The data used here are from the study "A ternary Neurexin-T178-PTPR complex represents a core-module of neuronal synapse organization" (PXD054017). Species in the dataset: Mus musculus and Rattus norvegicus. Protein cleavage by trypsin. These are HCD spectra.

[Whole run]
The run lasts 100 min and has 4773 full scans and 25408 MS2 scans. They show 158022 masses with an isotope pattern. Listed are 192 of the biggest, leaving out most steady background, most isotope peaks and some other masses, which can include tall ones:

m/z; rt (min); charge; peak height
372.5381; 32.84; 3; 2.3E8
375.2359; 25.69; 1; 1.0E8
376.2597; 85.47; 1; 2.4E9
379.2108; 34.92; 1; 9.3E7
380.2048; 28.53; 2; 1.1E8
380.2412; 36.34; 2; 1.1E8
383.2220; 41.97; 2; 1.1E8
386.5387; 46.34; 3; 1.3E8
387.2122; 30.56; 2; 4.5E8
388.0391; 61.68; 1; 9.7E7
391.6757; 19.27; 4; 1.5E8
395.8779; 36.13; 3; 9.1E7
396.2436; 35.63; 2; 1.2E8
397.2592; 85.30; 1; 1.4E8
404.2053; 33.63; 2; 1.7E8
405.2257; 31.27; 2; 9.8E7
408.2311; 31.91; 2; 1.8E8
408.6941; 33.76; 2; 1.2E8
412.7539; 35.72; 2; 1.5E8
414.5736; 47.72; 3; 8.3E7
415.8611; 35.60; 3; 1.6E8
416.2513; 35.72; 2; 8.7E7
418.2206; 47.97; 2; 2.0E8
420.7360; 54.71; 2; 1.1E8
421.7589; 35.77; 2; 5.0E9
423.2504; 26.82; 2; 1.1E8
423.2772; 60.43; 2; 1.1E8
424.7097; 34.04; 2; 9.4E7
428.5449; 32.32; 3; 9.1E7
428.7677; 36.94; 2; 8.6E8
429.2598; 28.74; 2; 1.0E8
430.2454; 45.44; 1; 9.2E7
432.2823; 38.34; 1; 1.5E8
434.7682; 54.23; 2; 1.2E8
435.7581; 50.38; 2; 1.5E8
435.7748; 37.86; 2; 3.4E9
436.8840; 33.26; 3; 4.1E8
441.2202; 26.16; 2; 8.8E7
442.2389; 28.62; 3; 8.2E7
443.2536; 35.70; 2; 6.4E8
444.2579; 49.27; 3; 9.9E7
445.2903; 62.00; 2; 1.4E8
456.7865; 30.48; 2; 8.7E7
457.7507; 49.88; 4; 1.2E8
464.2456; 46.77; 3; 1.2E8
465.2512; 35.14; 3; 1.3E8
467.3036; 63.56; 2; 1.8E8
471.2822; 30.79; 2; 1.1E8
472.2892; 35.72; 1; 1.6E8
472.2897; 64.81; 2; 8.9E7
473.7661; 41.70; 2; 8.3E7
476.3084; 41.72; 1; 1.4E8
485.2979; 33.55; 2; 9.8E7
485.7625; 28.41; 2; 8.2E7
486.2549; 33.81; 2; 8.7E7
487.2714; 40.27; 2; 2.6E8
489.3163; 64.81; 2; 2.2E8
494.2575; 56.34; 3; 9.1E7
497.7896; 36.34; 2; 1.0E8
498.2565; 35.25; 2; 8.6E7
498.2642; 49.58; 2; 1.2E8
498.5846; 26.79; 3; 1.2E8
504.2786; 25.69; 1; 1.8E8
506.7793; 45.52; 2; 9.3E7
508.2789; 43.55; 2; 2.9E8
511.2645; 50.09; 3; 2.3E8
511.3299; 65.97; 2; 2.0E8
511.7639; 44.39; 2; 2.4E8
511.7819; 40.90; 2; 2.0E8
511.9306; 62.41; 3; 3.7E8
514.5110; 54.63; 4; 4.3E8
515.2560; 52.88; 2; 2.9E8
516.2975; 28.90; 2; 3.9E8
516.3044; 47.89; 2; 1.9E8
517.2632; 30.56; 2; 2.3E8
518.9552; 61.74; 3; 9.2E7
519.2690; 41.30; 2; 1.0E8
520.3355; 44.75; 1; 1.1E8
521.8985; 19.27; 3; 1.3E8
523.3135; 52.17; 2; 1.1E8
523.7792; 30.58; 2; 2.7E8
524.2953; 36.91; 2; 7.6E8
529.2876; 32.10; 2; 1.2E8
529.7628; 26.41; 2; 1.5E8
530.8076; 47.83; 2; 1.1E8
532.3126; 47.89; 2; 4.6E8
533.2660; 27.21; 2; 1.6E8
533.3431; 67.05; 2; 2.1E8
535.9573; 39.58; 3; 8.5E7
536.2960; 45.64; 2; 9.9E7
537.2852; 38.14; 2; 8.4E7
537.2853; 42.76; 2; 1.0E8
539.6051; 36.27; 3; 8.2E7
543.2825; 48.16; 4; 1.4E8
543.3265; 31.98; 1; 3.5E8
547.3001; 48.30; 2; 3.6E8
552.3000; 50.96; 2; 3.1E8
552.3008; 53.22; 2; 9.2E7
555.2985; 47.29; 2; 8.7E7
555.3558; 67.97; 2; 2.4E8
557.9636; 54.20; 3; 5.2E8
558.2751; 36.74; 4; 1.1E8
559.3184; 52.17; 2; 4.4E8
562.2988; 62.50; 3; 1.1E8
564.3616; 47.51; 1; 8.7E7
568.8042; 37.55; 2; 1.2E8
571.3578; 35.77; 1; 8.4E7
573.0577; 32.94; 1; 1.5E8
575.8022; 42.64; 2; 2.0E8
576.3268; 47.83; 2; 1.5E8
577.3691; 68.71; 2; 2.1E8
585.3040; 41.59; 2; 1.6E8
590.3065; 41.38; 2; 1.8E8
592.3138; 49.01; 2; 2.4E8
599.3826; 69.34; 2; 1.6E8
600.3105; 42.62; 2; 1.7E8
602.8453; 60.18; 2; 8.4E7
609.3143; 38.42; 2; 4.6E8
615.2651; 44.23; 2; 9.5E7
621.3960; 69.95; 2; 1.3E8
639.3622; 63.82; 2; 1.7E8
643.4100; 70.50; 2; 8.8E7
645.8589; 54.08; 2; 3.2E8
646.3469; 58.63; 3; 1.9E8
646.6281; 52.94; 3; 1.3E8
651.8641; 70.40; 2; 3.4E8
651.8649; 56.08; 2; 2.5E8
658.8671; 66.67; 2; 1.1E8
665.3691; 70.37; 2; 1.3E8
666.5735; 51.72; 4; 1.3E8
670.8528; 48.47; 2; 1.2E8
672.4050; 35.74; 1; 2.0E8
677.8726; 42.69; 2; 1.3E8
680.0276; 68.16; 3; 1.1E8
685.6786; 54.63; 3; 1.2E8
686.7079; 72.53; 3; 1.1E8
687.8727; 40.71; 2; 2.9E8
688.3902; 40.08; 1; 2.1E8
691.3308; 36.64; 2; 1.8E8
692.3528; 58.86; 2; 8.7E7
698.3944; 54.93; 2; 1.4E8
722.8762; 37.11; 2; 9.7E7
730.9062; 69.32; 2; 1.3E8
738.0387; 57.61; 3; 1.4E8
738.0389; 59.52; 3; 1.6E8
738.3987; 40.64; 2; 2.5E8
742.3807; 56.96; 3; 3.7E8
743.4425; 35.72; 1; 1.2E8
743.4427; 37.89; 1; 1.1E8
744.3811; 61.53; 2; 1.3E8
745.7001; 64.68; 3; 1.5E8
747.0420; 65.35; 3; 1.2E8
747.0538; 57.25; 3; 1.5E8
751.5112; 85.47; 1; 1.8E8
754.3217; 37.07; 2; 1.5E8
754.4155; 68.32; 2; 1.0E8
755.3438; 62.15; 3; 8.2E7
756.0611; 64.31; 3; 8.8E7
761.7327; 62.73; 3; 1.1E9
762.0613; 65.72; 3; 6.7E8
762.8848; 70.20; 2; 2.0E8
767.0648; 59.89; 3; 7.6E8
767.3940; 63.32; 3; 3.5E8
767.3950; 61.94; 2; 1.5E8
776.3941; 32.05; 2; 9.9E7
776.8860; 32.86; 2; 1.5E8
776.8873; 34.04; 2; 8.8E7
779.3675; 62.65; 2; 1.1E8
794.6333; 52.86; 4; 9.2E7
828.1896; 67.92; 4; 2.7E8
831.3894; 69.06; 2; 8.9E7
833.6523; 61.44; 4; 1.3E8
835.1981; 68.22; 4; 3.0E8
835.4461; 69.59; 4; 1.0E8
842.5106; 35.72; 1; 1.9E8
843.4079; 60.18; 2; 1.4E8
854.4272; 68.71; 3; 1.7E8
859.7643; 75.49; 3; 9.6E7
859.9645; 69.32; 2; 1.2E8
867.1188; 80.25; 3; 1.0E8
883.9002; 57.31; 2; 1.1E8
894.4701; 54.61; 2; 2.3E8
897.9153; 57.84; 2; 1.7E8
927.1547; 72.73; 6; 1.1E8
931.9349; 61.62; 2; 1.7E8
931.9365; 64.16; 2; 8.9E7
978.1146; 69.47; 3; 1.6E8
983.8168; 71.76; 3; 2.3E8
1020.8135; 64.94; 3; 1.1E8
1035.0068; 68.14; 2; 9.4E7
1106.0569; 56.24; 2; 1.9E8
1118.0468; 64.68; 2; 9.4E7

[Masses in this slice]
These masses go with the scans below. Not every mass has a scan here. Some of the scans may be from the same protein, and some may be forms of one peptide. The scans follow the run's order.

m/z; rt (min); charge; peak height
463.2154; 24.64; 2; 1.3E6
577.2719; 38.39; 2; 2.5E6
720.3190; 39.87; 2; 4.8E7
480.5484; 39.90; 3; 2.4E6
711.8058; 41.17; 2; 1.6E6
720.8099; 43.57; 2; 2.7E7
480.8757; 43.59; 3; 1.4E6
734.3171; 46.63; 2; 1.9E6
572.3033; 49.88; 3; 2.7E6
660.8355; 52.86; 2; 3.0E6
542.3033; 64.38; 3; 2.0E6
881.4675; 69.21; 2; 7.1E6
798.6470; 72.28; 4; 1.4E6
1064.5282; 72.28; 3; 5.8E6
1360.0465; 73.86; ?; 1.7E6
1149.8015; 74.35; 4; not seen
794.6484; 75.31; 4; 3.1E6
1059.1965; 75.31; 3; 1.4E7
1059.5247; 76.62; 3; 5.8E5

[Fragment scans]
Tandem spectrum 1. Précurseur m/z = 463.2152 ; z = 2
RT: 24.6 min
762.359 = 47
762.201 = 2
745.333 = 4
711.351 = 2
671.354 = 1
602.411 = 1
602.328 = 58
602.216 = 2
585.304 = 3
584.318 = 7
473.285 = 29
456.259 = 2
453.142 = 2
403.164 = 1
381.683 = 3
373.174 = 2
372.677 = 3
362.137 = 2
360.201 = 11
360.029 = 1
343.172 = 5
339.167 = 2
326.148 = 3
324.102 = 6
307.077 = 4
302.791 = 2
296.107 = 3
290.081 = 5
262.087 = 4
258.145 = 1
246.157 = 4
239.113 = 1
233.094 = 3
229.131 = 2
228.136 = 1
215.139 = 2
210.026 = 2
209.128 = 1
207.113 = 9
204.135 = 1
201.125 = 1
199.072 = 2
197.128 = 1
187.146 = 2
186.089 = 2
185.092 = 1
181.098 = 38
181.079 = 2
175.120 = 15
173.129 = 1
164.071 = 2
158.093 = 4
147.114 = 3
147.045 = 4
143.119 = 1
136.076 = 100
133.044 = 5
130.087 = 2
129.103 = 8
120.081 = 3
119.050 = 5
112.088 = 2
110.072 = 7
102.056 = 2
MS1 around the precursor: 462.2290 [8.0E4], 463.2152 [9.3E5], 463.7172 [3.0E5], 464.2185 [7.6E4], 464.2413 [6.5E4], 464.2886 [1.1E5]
Peaks accounted for: 102.056 is imm. E; 112.088 is imm. R-NH3; 133.044 is imm. C(cam); 136.076 is imm. Y; 158.093 is y1-NH3; 175.120 is y1; 186.089 is int(NA); 228.136 is int(LN); 229.131 is y2-NH3; 246.157 is y2; 262.087 is int(C[Carbamidomethyl]E-CO); 290.081 is int(C[Carbamidomethyl]E); 296.107 is a2; 324.102 is b2; 343.172 is y3-NH3; 360.201 is y3; 372.677 is y6-H2O++; 373.174 is y6-NH3++; 381.683 is y6++; 403.164 is int(C[Carbamidomethyl]EL); 453.142 is b3; 456.259 is y4-NH3; 473.285 is y4; 584.318 is y5-H2O; 585.304 is y5-NH3; 602.328 is y5; 745.333 is y6-NH3; 762.359 is y6
Peptide candidates:
1. YC[Carbamidomethyl]ELNAR: near certain, 99%

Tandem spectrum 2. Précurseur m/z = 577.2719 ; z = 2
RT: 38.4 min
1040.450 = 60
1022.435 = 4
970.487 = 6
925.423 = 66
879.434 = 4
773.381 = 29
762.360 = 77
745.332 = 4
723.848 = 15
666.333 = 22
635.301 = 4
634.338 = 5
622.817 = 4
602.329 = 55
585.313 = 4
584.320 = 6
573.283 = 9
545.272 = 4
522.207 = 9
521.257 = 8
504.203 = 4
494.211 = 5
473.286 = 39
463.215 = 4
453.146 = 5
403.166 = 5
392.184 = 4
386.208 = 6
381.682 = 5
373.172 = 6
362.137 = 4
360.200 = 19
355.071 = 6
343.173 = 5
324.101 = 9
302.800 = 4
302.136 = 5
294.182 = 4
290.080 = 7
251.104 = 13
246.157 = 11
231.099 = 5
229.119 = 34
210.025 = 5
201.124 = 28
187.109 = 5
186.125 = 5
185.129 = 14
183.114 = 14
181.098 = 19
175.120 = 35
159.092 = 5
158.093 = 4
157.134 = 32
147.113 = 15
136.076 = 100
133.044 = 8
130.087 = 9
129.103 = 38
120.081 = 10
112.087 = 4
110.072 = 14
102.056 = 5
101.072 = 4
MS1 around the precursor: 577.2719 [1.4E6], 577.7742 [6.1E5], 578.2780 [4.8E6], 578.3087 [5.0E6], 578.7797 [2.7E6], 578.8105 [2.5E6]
Compared with scan 1, this peptide measures about 228.11 Da heavier. Shared peaks include scan 1's y1, y2, y3, y4, y5, y6 and y6++.
Peaks accounted for: 102.056 is imm. E; 112.087 is imm. R-NH3; 133.044 is imm. C(cam); 136.076 is imm. Y; 158.093 is y1-NH3; 175.120 is y1; 201.124 is a2; 229.119 is b2; 246.157 is y2; 290.080 is int(C[Carbamidomethyl]E); 324.101 is int(YC[Carbamidomethyl]); 343.173 is y3-NH3; 360.200 is y3; 373.172 is y6-NH3++; 381.682 is y6++; 392.184 is b3; 403.166 is int(C[Carbamidomethyl]EL); 453.146 is int(YC[Carbamidomethyl]E); 463.215 is y7++; 473.286 is y4; 584.320 is y5-H2O; 602.329 is y5; 745.332 is y6-NH3; 762.360 is y6; 925.423 is y7; 1022.435 is y8-H2O; 1040.450 is y8
Peptide candidates:
1. IDYC[Carbamidomethyl]ELNAR: near certain, 99%

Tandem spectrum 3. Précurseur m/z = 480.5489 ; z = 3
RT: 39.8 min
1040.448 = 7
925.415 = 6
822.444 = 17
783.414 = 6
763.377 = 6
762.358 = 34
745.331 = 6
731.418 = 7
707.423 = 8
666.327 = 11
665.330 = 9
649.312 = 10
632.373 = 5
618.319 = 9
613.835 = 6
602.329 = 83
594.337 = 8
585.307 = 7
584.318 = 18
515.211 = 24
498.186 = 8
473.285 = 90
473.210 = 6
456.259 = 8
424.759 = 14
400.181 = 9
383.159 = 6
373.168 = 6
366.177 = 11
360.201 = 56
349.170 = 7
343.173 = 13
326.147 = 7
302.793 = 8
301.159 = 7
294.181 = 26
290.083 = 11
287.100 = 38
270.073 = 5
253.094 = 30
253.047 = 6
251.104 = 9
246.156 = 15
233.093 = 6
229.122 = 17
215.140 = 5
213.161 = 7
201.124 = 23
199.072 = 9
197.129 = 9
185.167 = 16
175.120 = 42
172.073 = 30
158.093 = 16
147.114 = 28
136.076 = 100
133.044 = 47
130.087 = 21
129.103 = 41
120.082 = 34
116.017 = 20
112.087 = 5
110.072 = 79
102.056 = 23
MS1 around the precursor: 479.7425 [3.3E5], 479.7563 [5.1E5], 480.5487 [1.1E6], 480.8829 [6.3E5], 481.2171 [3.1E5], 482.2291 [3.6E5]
Relative to scan 2, the neutral mass is about 286.10 Da heavier. Recurring here: scan 2's y1, y2, y3, y4, y5, y6, y7 and y8. Shifted by that mass: scan 2's b2 to 515.211 (b5 here).
Peaks accounted for: 102.056 is imm. E; 112.087 is imm. R-NH3; 133.044 is imm. C(cam); 136.076 is imm. Y; 158.093 is y1-NH3; 172.073 is b2; 175.120 is y1; 246.156 is y2; 270.073 is b3-NH3; 287.100 is b3; 290.083 is int(C[Carbamidomethyl]E); 343.173 is y3-NH3; 360.201 is y3; 373.168 is y6-NH3++; 383.159 is b4-NH3; 400.181 is b4; 456.259 is y4-NH3; 473.285 is y4; 498.186 is b5-NH3; 515.211 is b5; 584.318 is y5-H2O; 585.307 is y5-NH3; 602.329 is y5; 745.331 is y6-NH3; 762.358 is y6; 925.415 is y7; 1040.448 is y8
Peptide candidates:
1. NGDIDYC[Carbamidomethyl]ELNAR: near certain, 99%

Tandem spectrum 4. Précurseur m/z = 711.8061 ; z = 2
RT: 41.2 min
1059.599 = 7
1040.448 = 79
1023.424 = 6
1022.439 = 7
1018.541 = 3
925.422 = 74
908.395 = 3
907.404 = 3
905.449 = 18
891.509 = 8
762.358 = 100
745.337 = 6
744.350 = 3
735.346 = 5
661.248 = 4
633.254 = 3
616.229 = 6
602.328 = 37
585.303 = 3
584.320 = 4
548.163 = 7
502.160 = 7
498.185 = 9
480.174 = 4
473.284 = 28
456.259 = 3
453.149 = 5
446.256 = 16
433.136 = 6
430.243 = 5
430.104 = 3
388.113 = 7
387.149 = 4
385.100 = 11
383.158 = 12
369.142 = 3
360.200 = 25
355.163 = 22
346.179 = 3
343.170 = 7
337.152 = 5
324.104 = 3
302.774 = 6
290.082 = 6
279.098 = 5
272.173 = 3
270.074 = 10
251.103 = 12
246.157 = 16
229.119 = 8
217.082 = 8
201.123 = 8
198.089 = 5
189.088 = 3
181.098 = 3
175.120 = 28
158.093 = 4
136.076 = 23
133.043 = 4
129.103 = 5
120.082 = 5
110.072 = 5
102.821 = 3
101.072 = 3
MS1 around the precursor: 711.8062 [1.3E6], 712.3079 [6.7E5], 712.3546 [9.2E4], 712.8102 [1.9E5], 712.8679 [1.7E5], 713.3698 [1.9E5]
Relative to scan 3, this peptide measures about 17.03 Da lighter. Shared peaks include that scan's y1, y2, y3, y4, y5, y6, y7 and y8. Shifted by that mass: that scan's b3 to 270.074, b4 to 383.158, b5 to 498.185.
Peaks accounted for: 133.043 is imm. C(cam); 136.076 is imm. Y; 158.093 is y1-NH3; 175.120 is y1; 201.123 is int(DI-CO); 229.119 is int(DI); 246.157 is y2; 251.103 is int(DY-CO); 270.074 is b3; 279.098 is int(DY); 290.082 is int(C[Carbamidomethyl]E); 324.104 is int(YC[Carbamidomethyl]); 343.170 is y3-NH3; 355.163 is a4; 360.200 is y3; 383.158 is b4; 456.259 is y4-NH3; 473.284 is y4; 480.174 is b5-H2O; 498.185 is b5; 584.320 is y5-H2O; 585.303 is y5-NH3; 602.328 is y5; 633.254 is a6; 661.248 is b6; 744.350 is y6-H2O; 745.337 is y6-NH3; 762.358 is y6; 907.404 is y7-H2O; 908.395 is y7-NH3; 925.422 is y7; 1022.439 is y8-H2O; 1023.424 is y8-NH3; 1040.448 is y8
Peptide candidates:
1. N[Ammonia-loss]GDIDYC[Carbamidomethyl]ELNAR: likely, 70%
2. something unlisted: long shot, 30%

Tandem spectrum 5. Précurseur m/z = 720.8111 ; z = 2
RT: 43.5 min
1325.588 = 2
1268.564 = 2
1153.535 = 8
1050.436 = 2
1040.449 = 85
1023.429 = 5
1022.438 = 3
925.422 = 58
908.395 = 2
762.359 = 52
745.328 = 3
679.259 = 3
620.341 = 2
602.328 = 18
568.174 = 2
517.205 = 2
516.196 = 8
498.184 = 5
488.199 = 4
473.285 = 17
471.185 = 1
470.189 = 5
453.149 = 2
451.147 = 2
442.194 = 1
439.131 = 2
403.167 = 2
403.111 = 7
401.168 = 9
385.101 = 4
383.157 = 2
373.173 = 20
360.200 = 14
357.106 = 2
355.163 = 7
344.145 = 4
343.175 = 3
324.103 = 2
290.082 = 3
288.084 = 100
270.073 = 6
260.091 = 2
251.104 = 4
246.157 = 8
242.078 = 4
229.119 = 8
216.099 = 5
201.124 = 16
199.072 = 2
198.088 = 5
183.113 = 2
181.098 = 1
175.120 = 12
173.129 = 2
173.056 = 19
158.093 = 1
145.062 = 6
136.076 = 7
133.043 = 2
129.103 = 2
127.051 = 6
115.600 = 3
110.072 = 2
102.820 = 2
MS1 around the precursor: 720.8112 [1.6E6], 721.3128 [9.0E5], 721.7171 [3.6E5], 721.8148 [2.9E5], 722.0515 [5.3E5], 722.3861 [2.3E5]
Against scan 3, this peptide measures about 0.98 Da heavier. Recurring here: scan 3's y1, y2, y3, y4, y5, y6, y7 and y8. Shifted by that mass: that scan's b2 to 173.056, b3 to 288.084, b4 to 401.168, b5 to 516.196.
Peaks accounted for: 133.043 is imm. C(cam); 136.076 is imm. Y; 145.062 is a2; 158.093 is y1-NH3; 173.056 is b2; 175.120 is y1; 201.124 is int(DI-CO); 229.119 is int(DI); 246.157 is y2; 260.091 is a3; 270.073 is b3-H2O; 288.084 is b3; 290.082 is int(C[Carbamidomethyl]E); 324.103 is int(YC[Carbamidomethyl]); 343.175 is y3-NH3; 344.145 is int(DID); 360.200 is y3; 373.173 is y6-NH3++; 383.157 is b4-H2O; 401.168 is b4; 403.167 is int(C[Carbamidomethyl]EL); 439.131 is int(DYC[Carbamidomethyl]); 453.149 is int(YC[Carbamidomethyl]E); 473.285 is y4; 488.199 is a5; 498.184 is b5-H2O; 516.196 is b5; 517.205 is int(C[Carbamidomethyl]ELN); 568.174 is int(DYC[Carbamidomethyl]E); 602.328 is y5; 679.259 is b6; 745.328 is y6-NH3; 762.359 is y6; 908.395 is y7-NH3; 925.422 is y7; 1022.438 is y8-H2O; 1023.429 is y8-NH3; 1040.449 is y8; 1153.535 is y9; 1268.564 is y10; 1325.588 is y11
Peptide candidates:
1. N[Deamidated]GDIDYC[Carbamidomethyl]ELNAR: near certain, 99%

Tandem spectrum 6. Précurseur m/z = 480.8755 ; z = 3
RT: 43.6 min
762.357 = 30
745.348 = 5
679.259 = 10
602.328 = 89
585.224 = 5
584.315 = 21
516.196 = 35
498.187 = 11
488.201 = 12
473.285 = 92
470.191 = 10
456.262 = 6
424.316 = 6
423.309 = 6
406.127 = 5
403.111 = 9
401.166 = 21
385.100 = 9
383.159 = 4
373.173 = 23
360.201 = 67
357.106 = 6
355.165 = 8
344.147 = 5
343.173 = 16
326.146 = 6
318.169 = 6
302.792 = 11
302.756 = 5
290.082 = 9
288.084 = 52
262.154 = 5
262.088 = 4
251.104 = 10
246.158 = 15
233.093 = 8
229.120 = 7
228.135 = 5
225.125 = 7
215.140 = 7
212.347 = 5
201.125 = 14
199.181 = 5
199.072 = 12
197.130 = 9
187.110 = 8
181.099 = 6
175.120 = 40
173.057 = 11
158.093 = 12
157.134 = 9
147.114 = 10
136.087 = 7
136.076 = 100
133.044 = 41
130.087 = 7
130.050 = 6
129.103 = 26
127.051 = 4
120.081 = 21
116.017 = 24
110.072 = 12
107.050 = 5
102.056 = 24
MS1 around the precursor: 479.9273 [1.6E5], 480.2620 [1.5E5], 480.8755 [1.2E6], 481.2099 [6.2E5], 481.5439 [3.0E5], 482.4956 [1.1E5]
The same neutral mass as scan 5, in a different charge state and at about the same time. Shared peaks include that scan's b5, b6, y1, y2, y3, y4, y5 and y6.
Peaks accounted for: 102.056 is imm. E; 133.044 is imm. C(cam); 136.076 is imm. Y; 158.093 is y1-NH3; 173.057 is b2; 175.120 is y1; 201.125 is int(DI-CO); 228.135 is int(LN); 229.120 is int(DI); 246.158 is y2; 262.088 is int(C[Carbamidomethyl]E-CO); 288.084 is b3; 290.082 is int(C[Carbamidomethyl]E); 343.173 is y3-NH3; 344.147 is int(DID); 360.201 is y3; 373.173 is y6-NH3++; 383.159 is b4-H2O; 401.166 is b4; 456.262 is y4-NH3; 473.285 is y4; 488.201 is a5; 498.187 is b5-H2O; 516.196 is b5; 584.315 is y5-H2O; 602.328 is y5; 679.259 is b6; 762.357 is y6
Peptide candidates:
1. N[Deamidated]GDIDYC[Carbamidomethyl]ELNAR: near certain, 99%

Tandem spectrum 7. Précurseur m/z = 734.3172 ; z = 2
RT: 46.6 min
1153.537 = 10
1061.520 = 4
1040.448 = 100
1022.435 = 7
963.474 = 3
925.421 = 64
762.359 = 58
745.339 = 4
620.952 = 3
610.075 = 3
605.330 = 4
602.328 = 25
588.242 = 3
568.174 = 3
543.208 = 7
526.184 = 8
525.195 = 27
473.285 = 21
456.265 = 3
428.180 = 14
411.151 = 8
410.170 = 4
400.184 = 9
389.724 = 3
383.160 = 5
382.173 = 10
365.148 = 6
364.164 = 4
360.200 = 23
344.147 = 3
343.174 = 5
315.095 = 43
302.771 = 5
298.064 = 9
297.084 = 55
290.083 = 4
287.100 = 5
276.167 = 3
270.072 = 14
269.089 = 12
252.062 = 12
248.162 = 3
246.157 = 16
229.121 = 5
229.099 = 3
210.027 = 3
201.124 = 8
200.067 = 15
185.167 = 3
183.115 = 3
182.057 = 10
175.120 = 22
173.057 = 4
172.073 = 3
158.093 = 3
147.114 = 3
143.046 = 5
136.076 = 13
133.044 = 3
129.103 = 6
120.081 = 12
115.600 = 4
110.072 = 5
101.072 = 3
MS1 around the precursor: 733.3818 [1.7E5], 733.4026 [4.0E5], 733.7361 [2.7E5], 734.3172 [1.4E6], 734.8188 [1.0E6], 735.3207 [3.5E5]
Relative to scan 3, the neutral mass is about 27.99 Da heavier. The peaks in common include that scan's y1, y2, y3, y4, y5, y6, y7 and y8. Shifted by that mass: scan 3's b2 to 200.067, b3 to 315.095, b4 to 428.180, b5 to 543.208.
Peaks accounted for: 133.044 is imm. C(cam); 136.076 is imm. Y; 143.046 is b1; 158.093 is y1-NH3; 172.073 is a2; 173.057 is int(GD); 175.120 is y1; 182.057 is b2-H2O; 200.067 is b2; 201.124 is int(DI-CO); 229.121 is int(DI); 246.157 is y2; 287.100 is a3; 290.083 is int(C[Carbamidomethyl]E); 297.084 is b3-H2O; 315.095 is b3; 343.174 is y3-NH3; 344.147 is int(DID); 360.200 is y3; 400.184 is a4; 410.170 is b4-H2O; 411.151 is b4-NH3; 428.180 is b4; 473.285 is y4; 525.195 is b5-H2O; 526.184 is b5-NH3; 543.208 is b5; 568.174 is int(DYC[Carbamidomethyl]E); 602.328 is y5; 745.339 is y6-NH3; 762.359 is y6; 925.421 is y7; 1022.435 is y8-H2O; 1040.448 is y8; 1153.537 is y9
Peptide candidates:
1. [Formyl]-NGDIDYC[Carbamidomethyl]ELNAR: toss-up, 55%
2. something unlisted: toss-up, 45%

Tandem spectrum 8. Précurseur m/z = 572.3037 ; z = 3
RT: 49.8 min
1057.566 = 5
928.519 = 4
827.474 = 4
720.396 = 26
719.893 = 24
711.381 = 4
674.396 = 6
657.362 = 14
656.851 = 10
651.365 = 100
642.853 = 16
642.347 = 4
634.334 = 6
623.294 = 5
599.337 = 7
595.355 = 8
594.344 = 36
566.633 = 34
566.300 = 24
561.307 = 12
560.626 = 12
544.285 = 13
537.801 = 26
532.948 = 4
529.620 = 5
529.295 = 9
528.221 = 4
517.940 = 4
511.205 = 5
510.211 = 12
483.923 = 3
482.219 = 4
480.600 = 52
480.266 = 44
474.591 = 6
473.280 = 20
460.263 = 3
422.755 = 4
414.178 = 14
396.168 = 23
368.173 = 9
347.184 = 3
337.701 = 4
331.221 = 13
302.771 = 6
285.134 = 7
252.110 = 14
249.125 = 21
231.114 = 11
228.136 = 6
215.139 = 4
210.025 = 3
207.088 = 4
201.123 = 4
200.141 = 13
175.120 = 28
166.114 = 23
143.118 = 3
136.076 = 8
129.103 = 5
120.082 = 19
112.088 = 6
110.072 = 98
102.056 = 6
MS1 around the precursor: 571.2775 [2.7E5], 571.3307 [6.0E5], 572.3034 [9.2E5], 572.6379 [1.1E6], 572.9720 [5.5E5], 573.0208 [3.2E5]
Peaks accounted for: 102.056 is a1; 110.072 is imm. H; 112.088 is imm. R-NH3; 120.082 is imm. F; 166.114 is y2++; 175.120 is y1; 200.141 is int(NI-CO); 215.139 is int(IT); 228.136 is int(NI); 249.125 is a2; 252.110 is int(HN); 285.134 is int(FH); 331.221 is y2; 337.701 is y5++; 396.168 is b3-H2O; 414.178 is b3; 422.755 is y7++; 460.263 is y3; 473.280 is y8++; 480.266 is y12+++; 480.600 is y12+++ isotope; 510.211 is b4-H2O; 528.221 is b4; 537.801 is y9++; 544.285 is y4-NH3; 561.307 is y4; 566.300 is precursor-H2O+++; 566.633 is precursor-H2O+++ isotope; 594.344 is y10++; 623.294 is b5-H2O; 642.853 is y11-NH3++; 651.365 is y11++; 674.396 is y5; 711.381 is y12-NH3++; 719.893 is y12++; 720.396 is y12++ isotope; 827.474 is y7-NH3; 928.519 is y8-NH3; 1057.566 is y9-NH3
Peptide candidates:
1. EFHNIETGIITERR: near certain, 99%

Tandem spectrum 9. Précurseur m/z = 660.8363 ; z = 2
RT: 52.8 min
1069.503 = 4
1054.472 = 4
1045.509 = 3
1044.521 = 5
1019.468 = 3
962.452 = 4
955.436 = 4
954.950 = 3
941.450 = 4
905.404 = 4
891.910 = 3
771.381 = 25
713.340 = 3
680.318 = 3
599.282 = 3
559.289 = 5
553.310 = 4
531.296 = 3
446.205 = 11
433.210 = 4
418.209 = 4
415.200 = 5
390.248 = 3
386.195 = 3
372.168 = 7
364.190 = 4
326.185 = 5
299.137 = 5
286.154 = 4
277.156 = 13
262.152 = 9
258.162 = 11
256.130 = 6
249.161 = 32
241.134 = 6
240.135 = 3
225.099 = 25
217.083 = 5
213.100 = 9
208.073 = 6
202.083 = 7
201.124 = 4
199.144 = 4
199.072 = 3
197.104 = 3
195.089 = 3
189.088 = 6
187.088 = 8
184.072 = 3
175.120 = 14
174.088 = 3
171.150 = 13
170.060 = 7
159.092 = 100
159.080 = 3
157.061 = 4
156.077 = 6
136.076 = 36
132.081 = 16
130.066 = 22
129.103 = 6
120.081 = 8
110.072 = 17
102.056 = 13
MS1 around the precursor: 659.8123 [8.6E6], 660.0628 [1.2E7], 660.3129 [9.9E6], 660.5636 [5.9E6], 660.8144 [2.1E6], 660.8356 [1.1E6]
Peaks accounted for: 110.072 is imm. H; 120.081 is imm. F; 136.076 is imm. Y; 156.077 is y1; 195.089 is y2-H2O; 213.100 is y2; 249.161 is a2; 277.156 is b2; 299.137 is int(PSN); 326.185 is y3; 364.190 is b3; 386.195 is y7++; 433.210 is b4-H2O; 446.205 is int(PSNF); 559.289 is int(PSNFI); 771.381 is y7; 1044.521 is y10
Peptide candidates:
1. YLSSVPSNFIGH: near certain, 99%

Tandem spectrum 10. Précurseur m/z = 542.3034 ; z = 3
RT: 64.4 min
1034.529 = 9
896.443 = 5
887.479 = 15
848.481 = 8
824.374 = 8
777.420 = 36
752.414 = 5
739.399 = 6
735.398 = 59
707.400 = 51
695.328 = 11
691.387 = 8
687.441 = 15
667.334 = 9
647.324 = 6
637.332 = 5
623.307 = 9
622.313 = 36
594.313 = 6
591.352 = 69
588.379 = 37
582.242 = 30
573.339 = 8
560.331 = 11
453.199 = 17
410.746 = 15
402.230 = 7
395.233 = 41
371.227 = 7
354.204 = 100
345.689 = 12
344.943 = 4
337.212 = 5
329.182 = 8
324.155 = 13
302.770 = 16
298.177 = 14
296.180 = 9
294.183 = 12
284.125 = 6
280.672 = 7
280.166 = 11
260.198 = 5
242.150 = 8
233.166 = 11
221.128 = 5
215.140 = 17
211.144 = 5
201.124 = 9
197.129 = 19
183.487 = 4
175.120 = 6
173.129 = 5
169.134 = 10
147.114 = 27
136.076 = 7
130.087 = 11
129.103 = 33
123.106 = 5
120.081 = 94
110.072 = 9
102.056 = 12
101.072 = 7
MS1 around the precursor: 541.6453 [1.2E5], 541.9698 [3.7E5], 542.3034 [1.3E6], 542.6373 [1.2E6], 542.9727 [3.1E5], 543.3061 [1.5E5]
Peaks accounted for: 120.081 is imm. F; 129.103 is y1-H2O; 130.087 is y1-NH3; 147.114 is y1; 280.166 is int(PVT-H2O); 284.125 is int(ADP); 294.183 is y2; 296.180 is y5++; 298.177 is int(PVT); 395.233 is y3; 573.339 is y5-H2O; 591.352 is y5; 622.313 is b5; 707.400 is a6; 735.398 is b6; 777.420 is y7; 848.481 is b7
Peptide candidates:
1. FGFRNIIADPVTFK: near certain, 99%

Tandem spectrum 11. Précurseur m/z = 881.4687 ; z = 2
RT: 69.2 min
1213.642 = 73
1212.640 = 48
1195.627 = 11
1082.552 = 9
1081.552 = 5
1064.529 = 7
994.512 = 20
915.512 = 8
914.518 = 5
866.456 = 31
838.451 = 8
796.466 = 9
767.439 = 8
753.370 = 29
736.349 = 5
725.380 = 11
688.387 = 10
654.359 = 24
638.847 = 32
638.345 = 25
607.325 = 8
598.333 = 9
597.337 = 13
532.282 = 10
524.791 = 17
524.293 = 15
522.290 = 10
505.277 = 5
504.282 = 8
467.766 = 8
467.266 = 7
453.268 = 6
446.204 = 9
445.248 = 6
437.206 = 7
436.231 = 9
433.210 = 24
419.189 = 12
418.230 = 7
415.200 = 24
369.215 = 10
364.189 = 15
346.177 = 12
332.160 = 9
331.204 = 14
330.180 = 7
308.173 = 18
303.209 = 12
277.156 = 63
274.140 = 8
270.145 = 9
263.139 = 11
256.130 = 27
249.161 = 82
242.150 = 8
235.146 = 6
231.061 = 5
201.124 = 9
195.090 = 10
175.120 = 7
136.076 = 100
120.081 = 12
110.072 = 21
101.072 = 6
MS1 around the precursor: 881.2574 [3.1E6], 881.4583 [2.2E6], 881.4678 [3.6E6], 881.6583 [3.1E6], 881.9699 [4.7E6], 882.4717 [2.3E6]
Compared with scan 9, this peptide measures about 441.26 Da heavier. Shared peaks include scan 9's b2 and b3. Shifted by that mass: that scan's y1 to 597.337 (y5 here), y2 to 654.359 (y6 here), y3 to 767.439 (y7 here), y7 to 1212.640 (y11 here).
Peaks accounted for: 101.072 is imm. Q; 110.072 is imm. H; 120.081 is imm. F; 136.076 is imm. Y; 195.090 is int(GH); 201.124 is y2-H2O; 242.150 is int(LQ); 249.161 is a2; 256.130 is int(SSV-H2O); 274.140 is int(SSV); 277.156 is b2; 308.173 is int(IGH); 346.177 is b3-H2O; 364.189 is b3; 433.210 is b4-H2O; 436.231 is int(GHLQ); 446.204 is int(PSNF); 532.282 is b5-H2O; 597.337 is y5; 654.359 is y6; 767.439 is y7; 914.518 is y8; 1212.640 is y11
Peptide candidates:
1. YLSSVPSNFIGHLQSL: very likely, 90%

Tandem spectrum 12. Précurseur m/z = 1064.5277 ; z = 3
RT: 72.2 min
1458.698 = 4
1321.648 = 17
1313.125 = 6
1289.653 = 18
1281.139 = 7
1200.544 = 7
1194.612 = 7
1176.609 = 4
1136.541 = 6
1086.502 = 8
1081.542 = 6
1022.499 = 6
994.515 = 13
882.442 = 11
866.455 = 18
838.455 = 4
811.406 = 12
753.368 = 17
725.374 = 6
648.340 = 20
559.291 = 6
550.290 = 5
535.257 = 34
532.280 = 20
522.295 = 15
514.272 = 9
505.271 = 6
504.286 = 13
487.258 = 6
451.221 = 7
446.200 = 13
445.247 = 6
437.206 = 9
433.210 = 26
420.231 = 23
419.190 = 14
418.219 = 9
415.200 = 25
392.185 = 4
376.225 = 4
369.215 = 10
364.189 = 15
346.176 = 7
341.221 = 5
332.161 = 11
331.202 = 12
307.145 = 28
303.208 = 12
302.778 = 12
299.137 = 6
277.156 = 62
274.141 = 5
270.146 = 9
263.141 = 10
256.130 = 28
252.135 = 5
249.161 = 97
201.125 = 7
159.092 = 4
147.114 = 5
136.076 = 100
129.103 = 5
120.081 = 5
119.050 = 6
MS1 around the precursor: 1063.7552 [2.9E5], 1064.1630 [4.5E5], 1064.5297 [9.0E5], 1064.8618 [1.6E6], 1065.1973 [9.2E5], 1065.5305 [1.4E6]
Relative to scan 9, this peptide measures about 1870.90 Da heavier. The peaks in common include scan 9's b2 and b3. Moved by the same mass, divided by the ion's charge: that scan's y7++ to 1321.648 (y23++ here).
Peaks accounted for: 120.081 is imm. F; 129.103 is y1-H2O; 136.076 is imm. Y; 147.114 is y1; 201.125 is int(LS); 249.161 is a2; 256.130 is int(SSV-H2O); 274.141 is int(SSV); 277.156 is b2; 299.137 is int(PSN); 307.145 is y2; 346.176 is b3-H2O; 364.189 is b3; 392.185 is int(YID); 420.231 is y3; 433.210 is b4-H2O; 451.221 is b4; 505.271 is int(YIDL); 522.295 is a5; 532.280 is b5-H2O; 535.257 is y4; 550.290 is b5; 559.291 is int(PSNFI); 648.340 is y5; 811.406 is y6; 882.442 is y7; 1022.499 is y9-CH4SO; 1086.502 is y9; 1136.541 is y10-CH4SO; 1200.544 is y10; 1289.653 is y23-CH4SO++; 1313.125 is y23-NH3++; 1321.648 is y23++
Peptide candidates:
1. YLSSVPSNFIGHLQSLTFNGM[Oxidation]AYIDLC[Carbamidomethyl]K: very likely, 90%

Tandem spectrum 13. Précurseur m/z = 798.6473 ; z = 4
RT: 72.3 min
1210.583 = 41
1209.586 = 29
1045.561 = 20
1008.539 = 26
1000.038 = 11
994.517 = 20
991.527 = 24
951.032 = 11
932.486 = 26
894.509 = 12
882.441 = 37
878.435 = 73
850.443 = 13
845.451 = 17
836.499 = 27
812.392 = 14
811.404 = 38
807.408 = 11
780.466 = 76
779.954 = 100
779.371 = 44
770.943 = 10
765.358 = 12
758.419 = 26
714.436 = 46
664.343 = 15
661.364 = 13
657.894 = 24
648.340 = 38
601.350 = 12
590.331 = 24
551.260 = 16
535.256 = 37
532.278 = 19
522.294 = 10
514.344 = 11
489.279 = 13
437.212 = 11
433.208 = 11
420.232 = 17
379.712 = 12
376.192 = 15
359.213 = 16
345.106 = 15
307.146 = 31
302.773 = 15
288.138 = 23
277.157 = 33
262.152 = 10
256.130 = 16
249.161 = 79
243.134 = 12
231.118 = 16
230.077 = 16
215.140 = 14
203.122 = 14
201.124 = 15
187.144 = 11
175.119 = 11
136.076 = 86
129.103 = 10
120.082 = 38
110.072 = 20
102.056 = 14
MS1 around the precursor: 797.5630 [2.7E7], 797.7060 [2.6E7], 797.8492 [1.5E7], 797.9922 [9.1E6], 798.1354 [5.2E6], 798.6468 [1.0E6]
Same neutral mass as scan 12, at another charge and at about the same time. Shared peaks include scan 12's b2, y2, y3, y4, y5, y6 and y7.
Peaks accounted for: 110.072 is imm. H; 120.082 is imm. F; 129.103 is y1-H2O; 136.076 is imm. Y; 249.161 is a2; 277.157 is b2; 307.146 is y2; 420.232 is y3; 433.208 is b4-H2O; 532.278 is b5-H2O; 535.256 is y4; 648.340 is y5; 807.408 is b15-NH3++; 811.404 is y6; 882.441 is y7
Peptide candidates:
1. YLSSVPSNFIGHLQSLTFNGM[Oxidation]AYIDLC[Carbamidomethyl]K: very likely, 90%

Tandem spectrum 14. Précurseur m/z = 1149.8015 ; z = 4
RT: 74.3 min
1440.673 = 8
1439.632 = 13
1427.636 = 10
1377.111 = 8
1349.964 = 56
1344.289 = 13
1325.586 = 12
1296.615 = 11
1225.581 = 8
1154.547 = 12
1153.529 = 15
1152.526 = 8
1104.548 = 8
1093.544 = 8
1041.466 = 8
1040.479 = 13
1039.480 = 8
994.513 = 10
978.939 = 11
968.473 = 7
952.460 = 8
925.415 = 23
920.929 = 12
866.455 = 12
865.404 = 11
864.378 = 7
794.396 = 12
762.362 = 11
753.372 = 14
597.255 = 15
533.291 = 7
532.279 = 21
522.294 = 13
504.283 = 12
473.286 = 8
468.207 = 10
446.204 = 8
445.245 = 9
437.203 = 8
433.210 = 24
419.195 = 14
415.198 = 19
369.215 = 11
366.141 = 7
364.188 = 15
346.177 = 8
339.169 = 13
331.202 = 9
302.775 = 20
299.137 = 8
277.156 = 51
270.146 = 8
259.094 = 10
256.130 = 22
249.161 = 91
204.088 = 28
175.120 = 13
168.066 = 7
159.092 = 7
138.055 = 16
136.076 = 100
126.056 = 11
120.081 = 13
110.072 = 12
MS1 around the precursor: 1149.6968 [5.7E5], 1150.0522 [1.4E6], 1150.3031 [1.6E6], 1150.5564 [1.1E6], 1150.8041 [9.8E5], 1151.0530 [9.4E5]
Compared with scan 3, the neutral mass is about 3156.55 Da heavier. Shared peaks include scan 3's y1, y4, y6 and y7.
Peaks accounted for: 110.072 is imm. H; 120.081 is imm. F; 136.076 is imm. Y; 175.120 is y1; 249.161 is a2; 277.156 is b2; 299.137 is int(PSN); 346.177 is b3-H2O; 364.188 is b3; 415.198 is int(KNGD); 433.210 is b4-H2O; 446.204 is int(PSNF); 473.286 is y4; 532.279 is b5-H2O; 762.362 is y6; 864.378 is y14++; 920.929 is y15++; 925.415 is y7; 1153.529 is y9; 1325.586 is y11; 1439.632 is y12; 1440.673 is y38+++
Peptide candidates:
1. YLSSVPSNFIGHLQSLTFNGMAYIDLC[Carbamidomethyl]KNGDIDYC[Carbamidomethyl]ELNAR: very likely, 90%

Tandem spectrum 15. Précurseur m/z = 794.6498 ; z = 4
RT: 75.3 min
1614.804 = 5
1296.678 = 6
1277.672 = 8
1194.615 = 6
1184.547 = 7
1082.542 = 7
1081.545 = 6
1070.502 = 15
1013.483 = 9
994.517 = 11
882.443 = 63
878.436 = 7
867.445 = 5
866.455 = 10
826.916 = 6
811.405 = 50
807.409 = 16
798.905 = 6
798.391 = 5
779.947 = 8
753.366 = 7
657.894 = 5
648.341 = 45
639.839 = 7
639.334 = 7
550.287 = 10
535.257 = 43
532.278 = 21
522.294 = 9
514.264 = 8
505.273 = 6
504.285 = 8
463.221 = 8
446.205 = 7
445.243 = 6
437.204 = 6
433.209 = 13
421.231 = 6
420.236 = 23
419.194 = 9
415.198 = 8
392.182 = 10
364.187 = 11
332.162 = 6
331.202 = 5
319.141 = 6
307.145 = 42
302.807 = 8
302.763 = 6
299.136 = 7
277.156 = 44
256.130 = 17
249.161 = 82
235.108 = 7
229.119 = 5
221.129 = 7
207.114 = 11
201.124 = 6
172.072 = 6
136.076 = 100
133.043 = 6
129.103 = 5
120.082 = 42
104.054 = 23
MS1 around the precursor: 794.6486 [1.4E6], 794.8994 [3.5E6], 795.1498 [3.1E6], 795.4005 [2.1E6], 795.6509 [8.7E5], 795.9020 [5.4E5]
Relative to scan 13, the neutral mass is about 15.99 Da lighter. The peaks in common include scan 13's b2, y2, y4, y5, y6 and y7.
Peaks accounted for: 104.054 is imm. M; 120.082 is imm. F; 129.103 is y1-H2O; 133.043 is imm. C(cam); 136.076 is imm. Y; 172.072 is int(NG); 201.124 is int(LS); 207.114 is int(AY-CO); 229.119 is int(ID); 235.108 is int(AY); 249.161 is a2; 277.156 is b2; 299.136 is int(PSN); 307.145 is y2; 319.141 is int(FNG); 364.187 is b3; 392.182 is int(YID); 433.209 is b4-H2O; 446.205 is int(PSNF); 463.221 is int(AYID); 522.294 is a5; 532.278 is b5-H2O; 535.257 is y4; 550.287 is b5; 648.341 is y5; 807.409 is b15-NH3++; 811.405 is y6; 882.443 is y7; 1013.483 is y8; 1070.502 is y9; 1082.542 is y19-NH3++; 1184.547 is y10
Peptide candidates:
1. YLSSVPSNFIGHLQSLTFNGMAYIDLC[Carbamidomethyl]K: very likely, 90%

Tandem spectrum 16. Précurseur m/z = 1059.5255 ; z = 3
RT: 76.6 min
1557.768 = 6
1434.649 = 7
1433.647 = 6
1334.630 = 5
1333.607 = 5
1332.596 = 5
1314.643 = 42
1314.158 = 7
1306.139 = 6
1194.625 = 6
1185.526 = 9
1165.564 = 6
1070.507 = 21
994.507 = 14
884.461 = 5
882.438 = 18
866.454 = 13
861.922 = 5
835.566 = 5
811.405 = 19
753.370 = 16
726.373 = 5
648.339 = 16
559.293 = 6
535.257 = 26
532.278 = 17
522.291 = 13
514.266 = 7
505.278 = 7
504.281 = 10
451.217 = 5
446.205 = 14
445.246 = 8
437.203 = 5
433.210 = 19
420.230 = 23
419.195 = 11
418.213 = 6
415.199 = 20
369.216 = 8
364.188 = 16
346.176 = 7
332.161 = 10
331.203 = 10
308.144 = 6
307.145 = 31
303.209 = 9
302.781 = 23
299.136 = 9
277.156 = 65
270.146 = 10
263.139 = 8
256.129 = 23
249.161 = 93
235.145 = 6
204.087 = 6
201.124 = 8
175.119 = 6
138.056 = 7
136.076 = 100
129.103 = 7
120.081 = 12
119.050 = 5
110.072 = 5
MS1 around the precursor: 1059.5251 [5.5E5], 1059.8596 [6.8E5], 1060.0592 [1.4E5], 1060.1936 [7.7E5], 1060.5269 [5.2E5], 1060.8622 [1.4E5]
Compared with scan 15, this peptide measures about 0.98 Da heavier. The peaks in common include scan 15's b2, b3, y2, y4, y5, y6, y7 and y9. Shifted by that mass: scan 15's y10 to 1185.526.
Peaks accounted for: 110.072 is imm. H; 120.081 is imm. F; 129.103 is y1-H2O; 136.076 is imm. Y; 201.124 is int(LS); 249.161 is a2; 277.156 is b2; 299.136 is int(PSN); 307.145 is y2; 346.176 is b3-H2O; 364.188 is b3; 420.230 is y3; 433.210 is b4-H2O; 446.205 is int(PSNF); 451.217 is b4; 532.278 is b5-H2O; 535.257 is y4; 559.293 is int(PSNFI); 648.339 is y5; 811.405 is y6; 882.438 is y7; 1070.507 is y9; 1185.526 is y10; 1314.158 is y23++; 1332.596 is y11; 1333.607 is y11 isotope; 1433.647 is y12; 1434.649 is y12 isotope
Peptide candidates:
1. YLSSVPSNFIGHLQSLTFN[Deamidated]GMAYIDLC[Carbamidomethyl]K: near certain, 99%

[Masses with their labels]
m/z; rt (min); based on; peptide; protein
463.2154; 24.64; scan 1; YC[Carbamidomethyl]ELNAR; Nrxn1 (or a close relative)
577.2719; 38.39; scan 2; IDYC[Carbamidomethyl]ELNAR; Nrxn1
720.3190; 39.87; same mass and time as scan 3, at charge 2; NGDIDYC[Carbamidomethyl]ELNAR; Nrxn1
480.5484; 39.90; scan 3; NGDIDYC[Carbamidomethyl]ELNAR; Nrxn1
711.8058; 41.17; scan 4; N[Ammonia-loss]GDIDYC[Carbamidomethyl]ELNAR (uncertain); Nrxn1, if the peptide is right
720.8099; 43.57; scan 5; N[Deamidated]GDIDYC[Carbamidomethyl]ELNAR; Nrxn1
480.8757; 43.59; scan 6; N[Deamidated]GDIDYC[Carbamidomethyl]ELNAR; Nrxn1
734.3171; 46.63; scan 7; [Formyl]-NGDIDYC[Carbamidomethyl]ELNAR (uncertain); Nrxn1, if the peptide is right
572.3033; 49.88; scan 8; EFHNIETGIITERR; Nrxn1
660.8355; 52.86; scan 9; YLSSVPSNFIGH; Nrxn1
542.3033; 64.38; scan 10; FGFRNIIADPVTFK; Nrxn1
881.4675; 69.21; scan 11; YLSSVPSNFIGHLQSL; Nrxn1
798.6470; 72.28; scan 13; YLSSVPSNFIGHLQSLTFNGM[Oxidation]AYIDLC[Carbamidomethyl]K; Nrxn1
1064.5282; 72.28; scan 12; YLSSVPSNFIGHLQSLTFNGM[Oxidation]AYIDLC[Carbamidomethyl]K; Nrxn1
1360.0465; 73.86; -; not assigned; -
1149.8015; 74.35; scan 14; YLSSVPSNFIGHLQSLTFNGMAYIDLC[Carbamidomethyl]KNGDIDYC[Carbamidomethyl]ELNAR; Nrxn1
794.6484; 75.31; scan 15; YLSSVPSNFIGHLQSLTFNGMAYIDLC[Carbamidomethyl]K; Nrxn1
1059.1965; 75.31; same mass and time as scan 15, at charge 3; YLSSVPSNFIGHLQSLTFNGMAYIDLC[Carbamidomethyl]K; Nrxn1
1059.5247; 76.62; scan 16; YLSSVPSNFIGHLQSLTFN[Deamidated]GMAYIDLC[Carbamidomethyl]K; Nrxn1

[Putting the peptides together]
- Scans 1, 2, 3, 5, 6, 8, 9, 10, 11, 12, 13, 14, 15 and 16: 9 peptides of Neurexin-1 (Nrxn1, Q63372, Rattus norvegicus). These scans cover residues 866-933 of its 1530 residues. 1 of the peptides could also come from a close relative. Scans 4 and 7 may belong here too.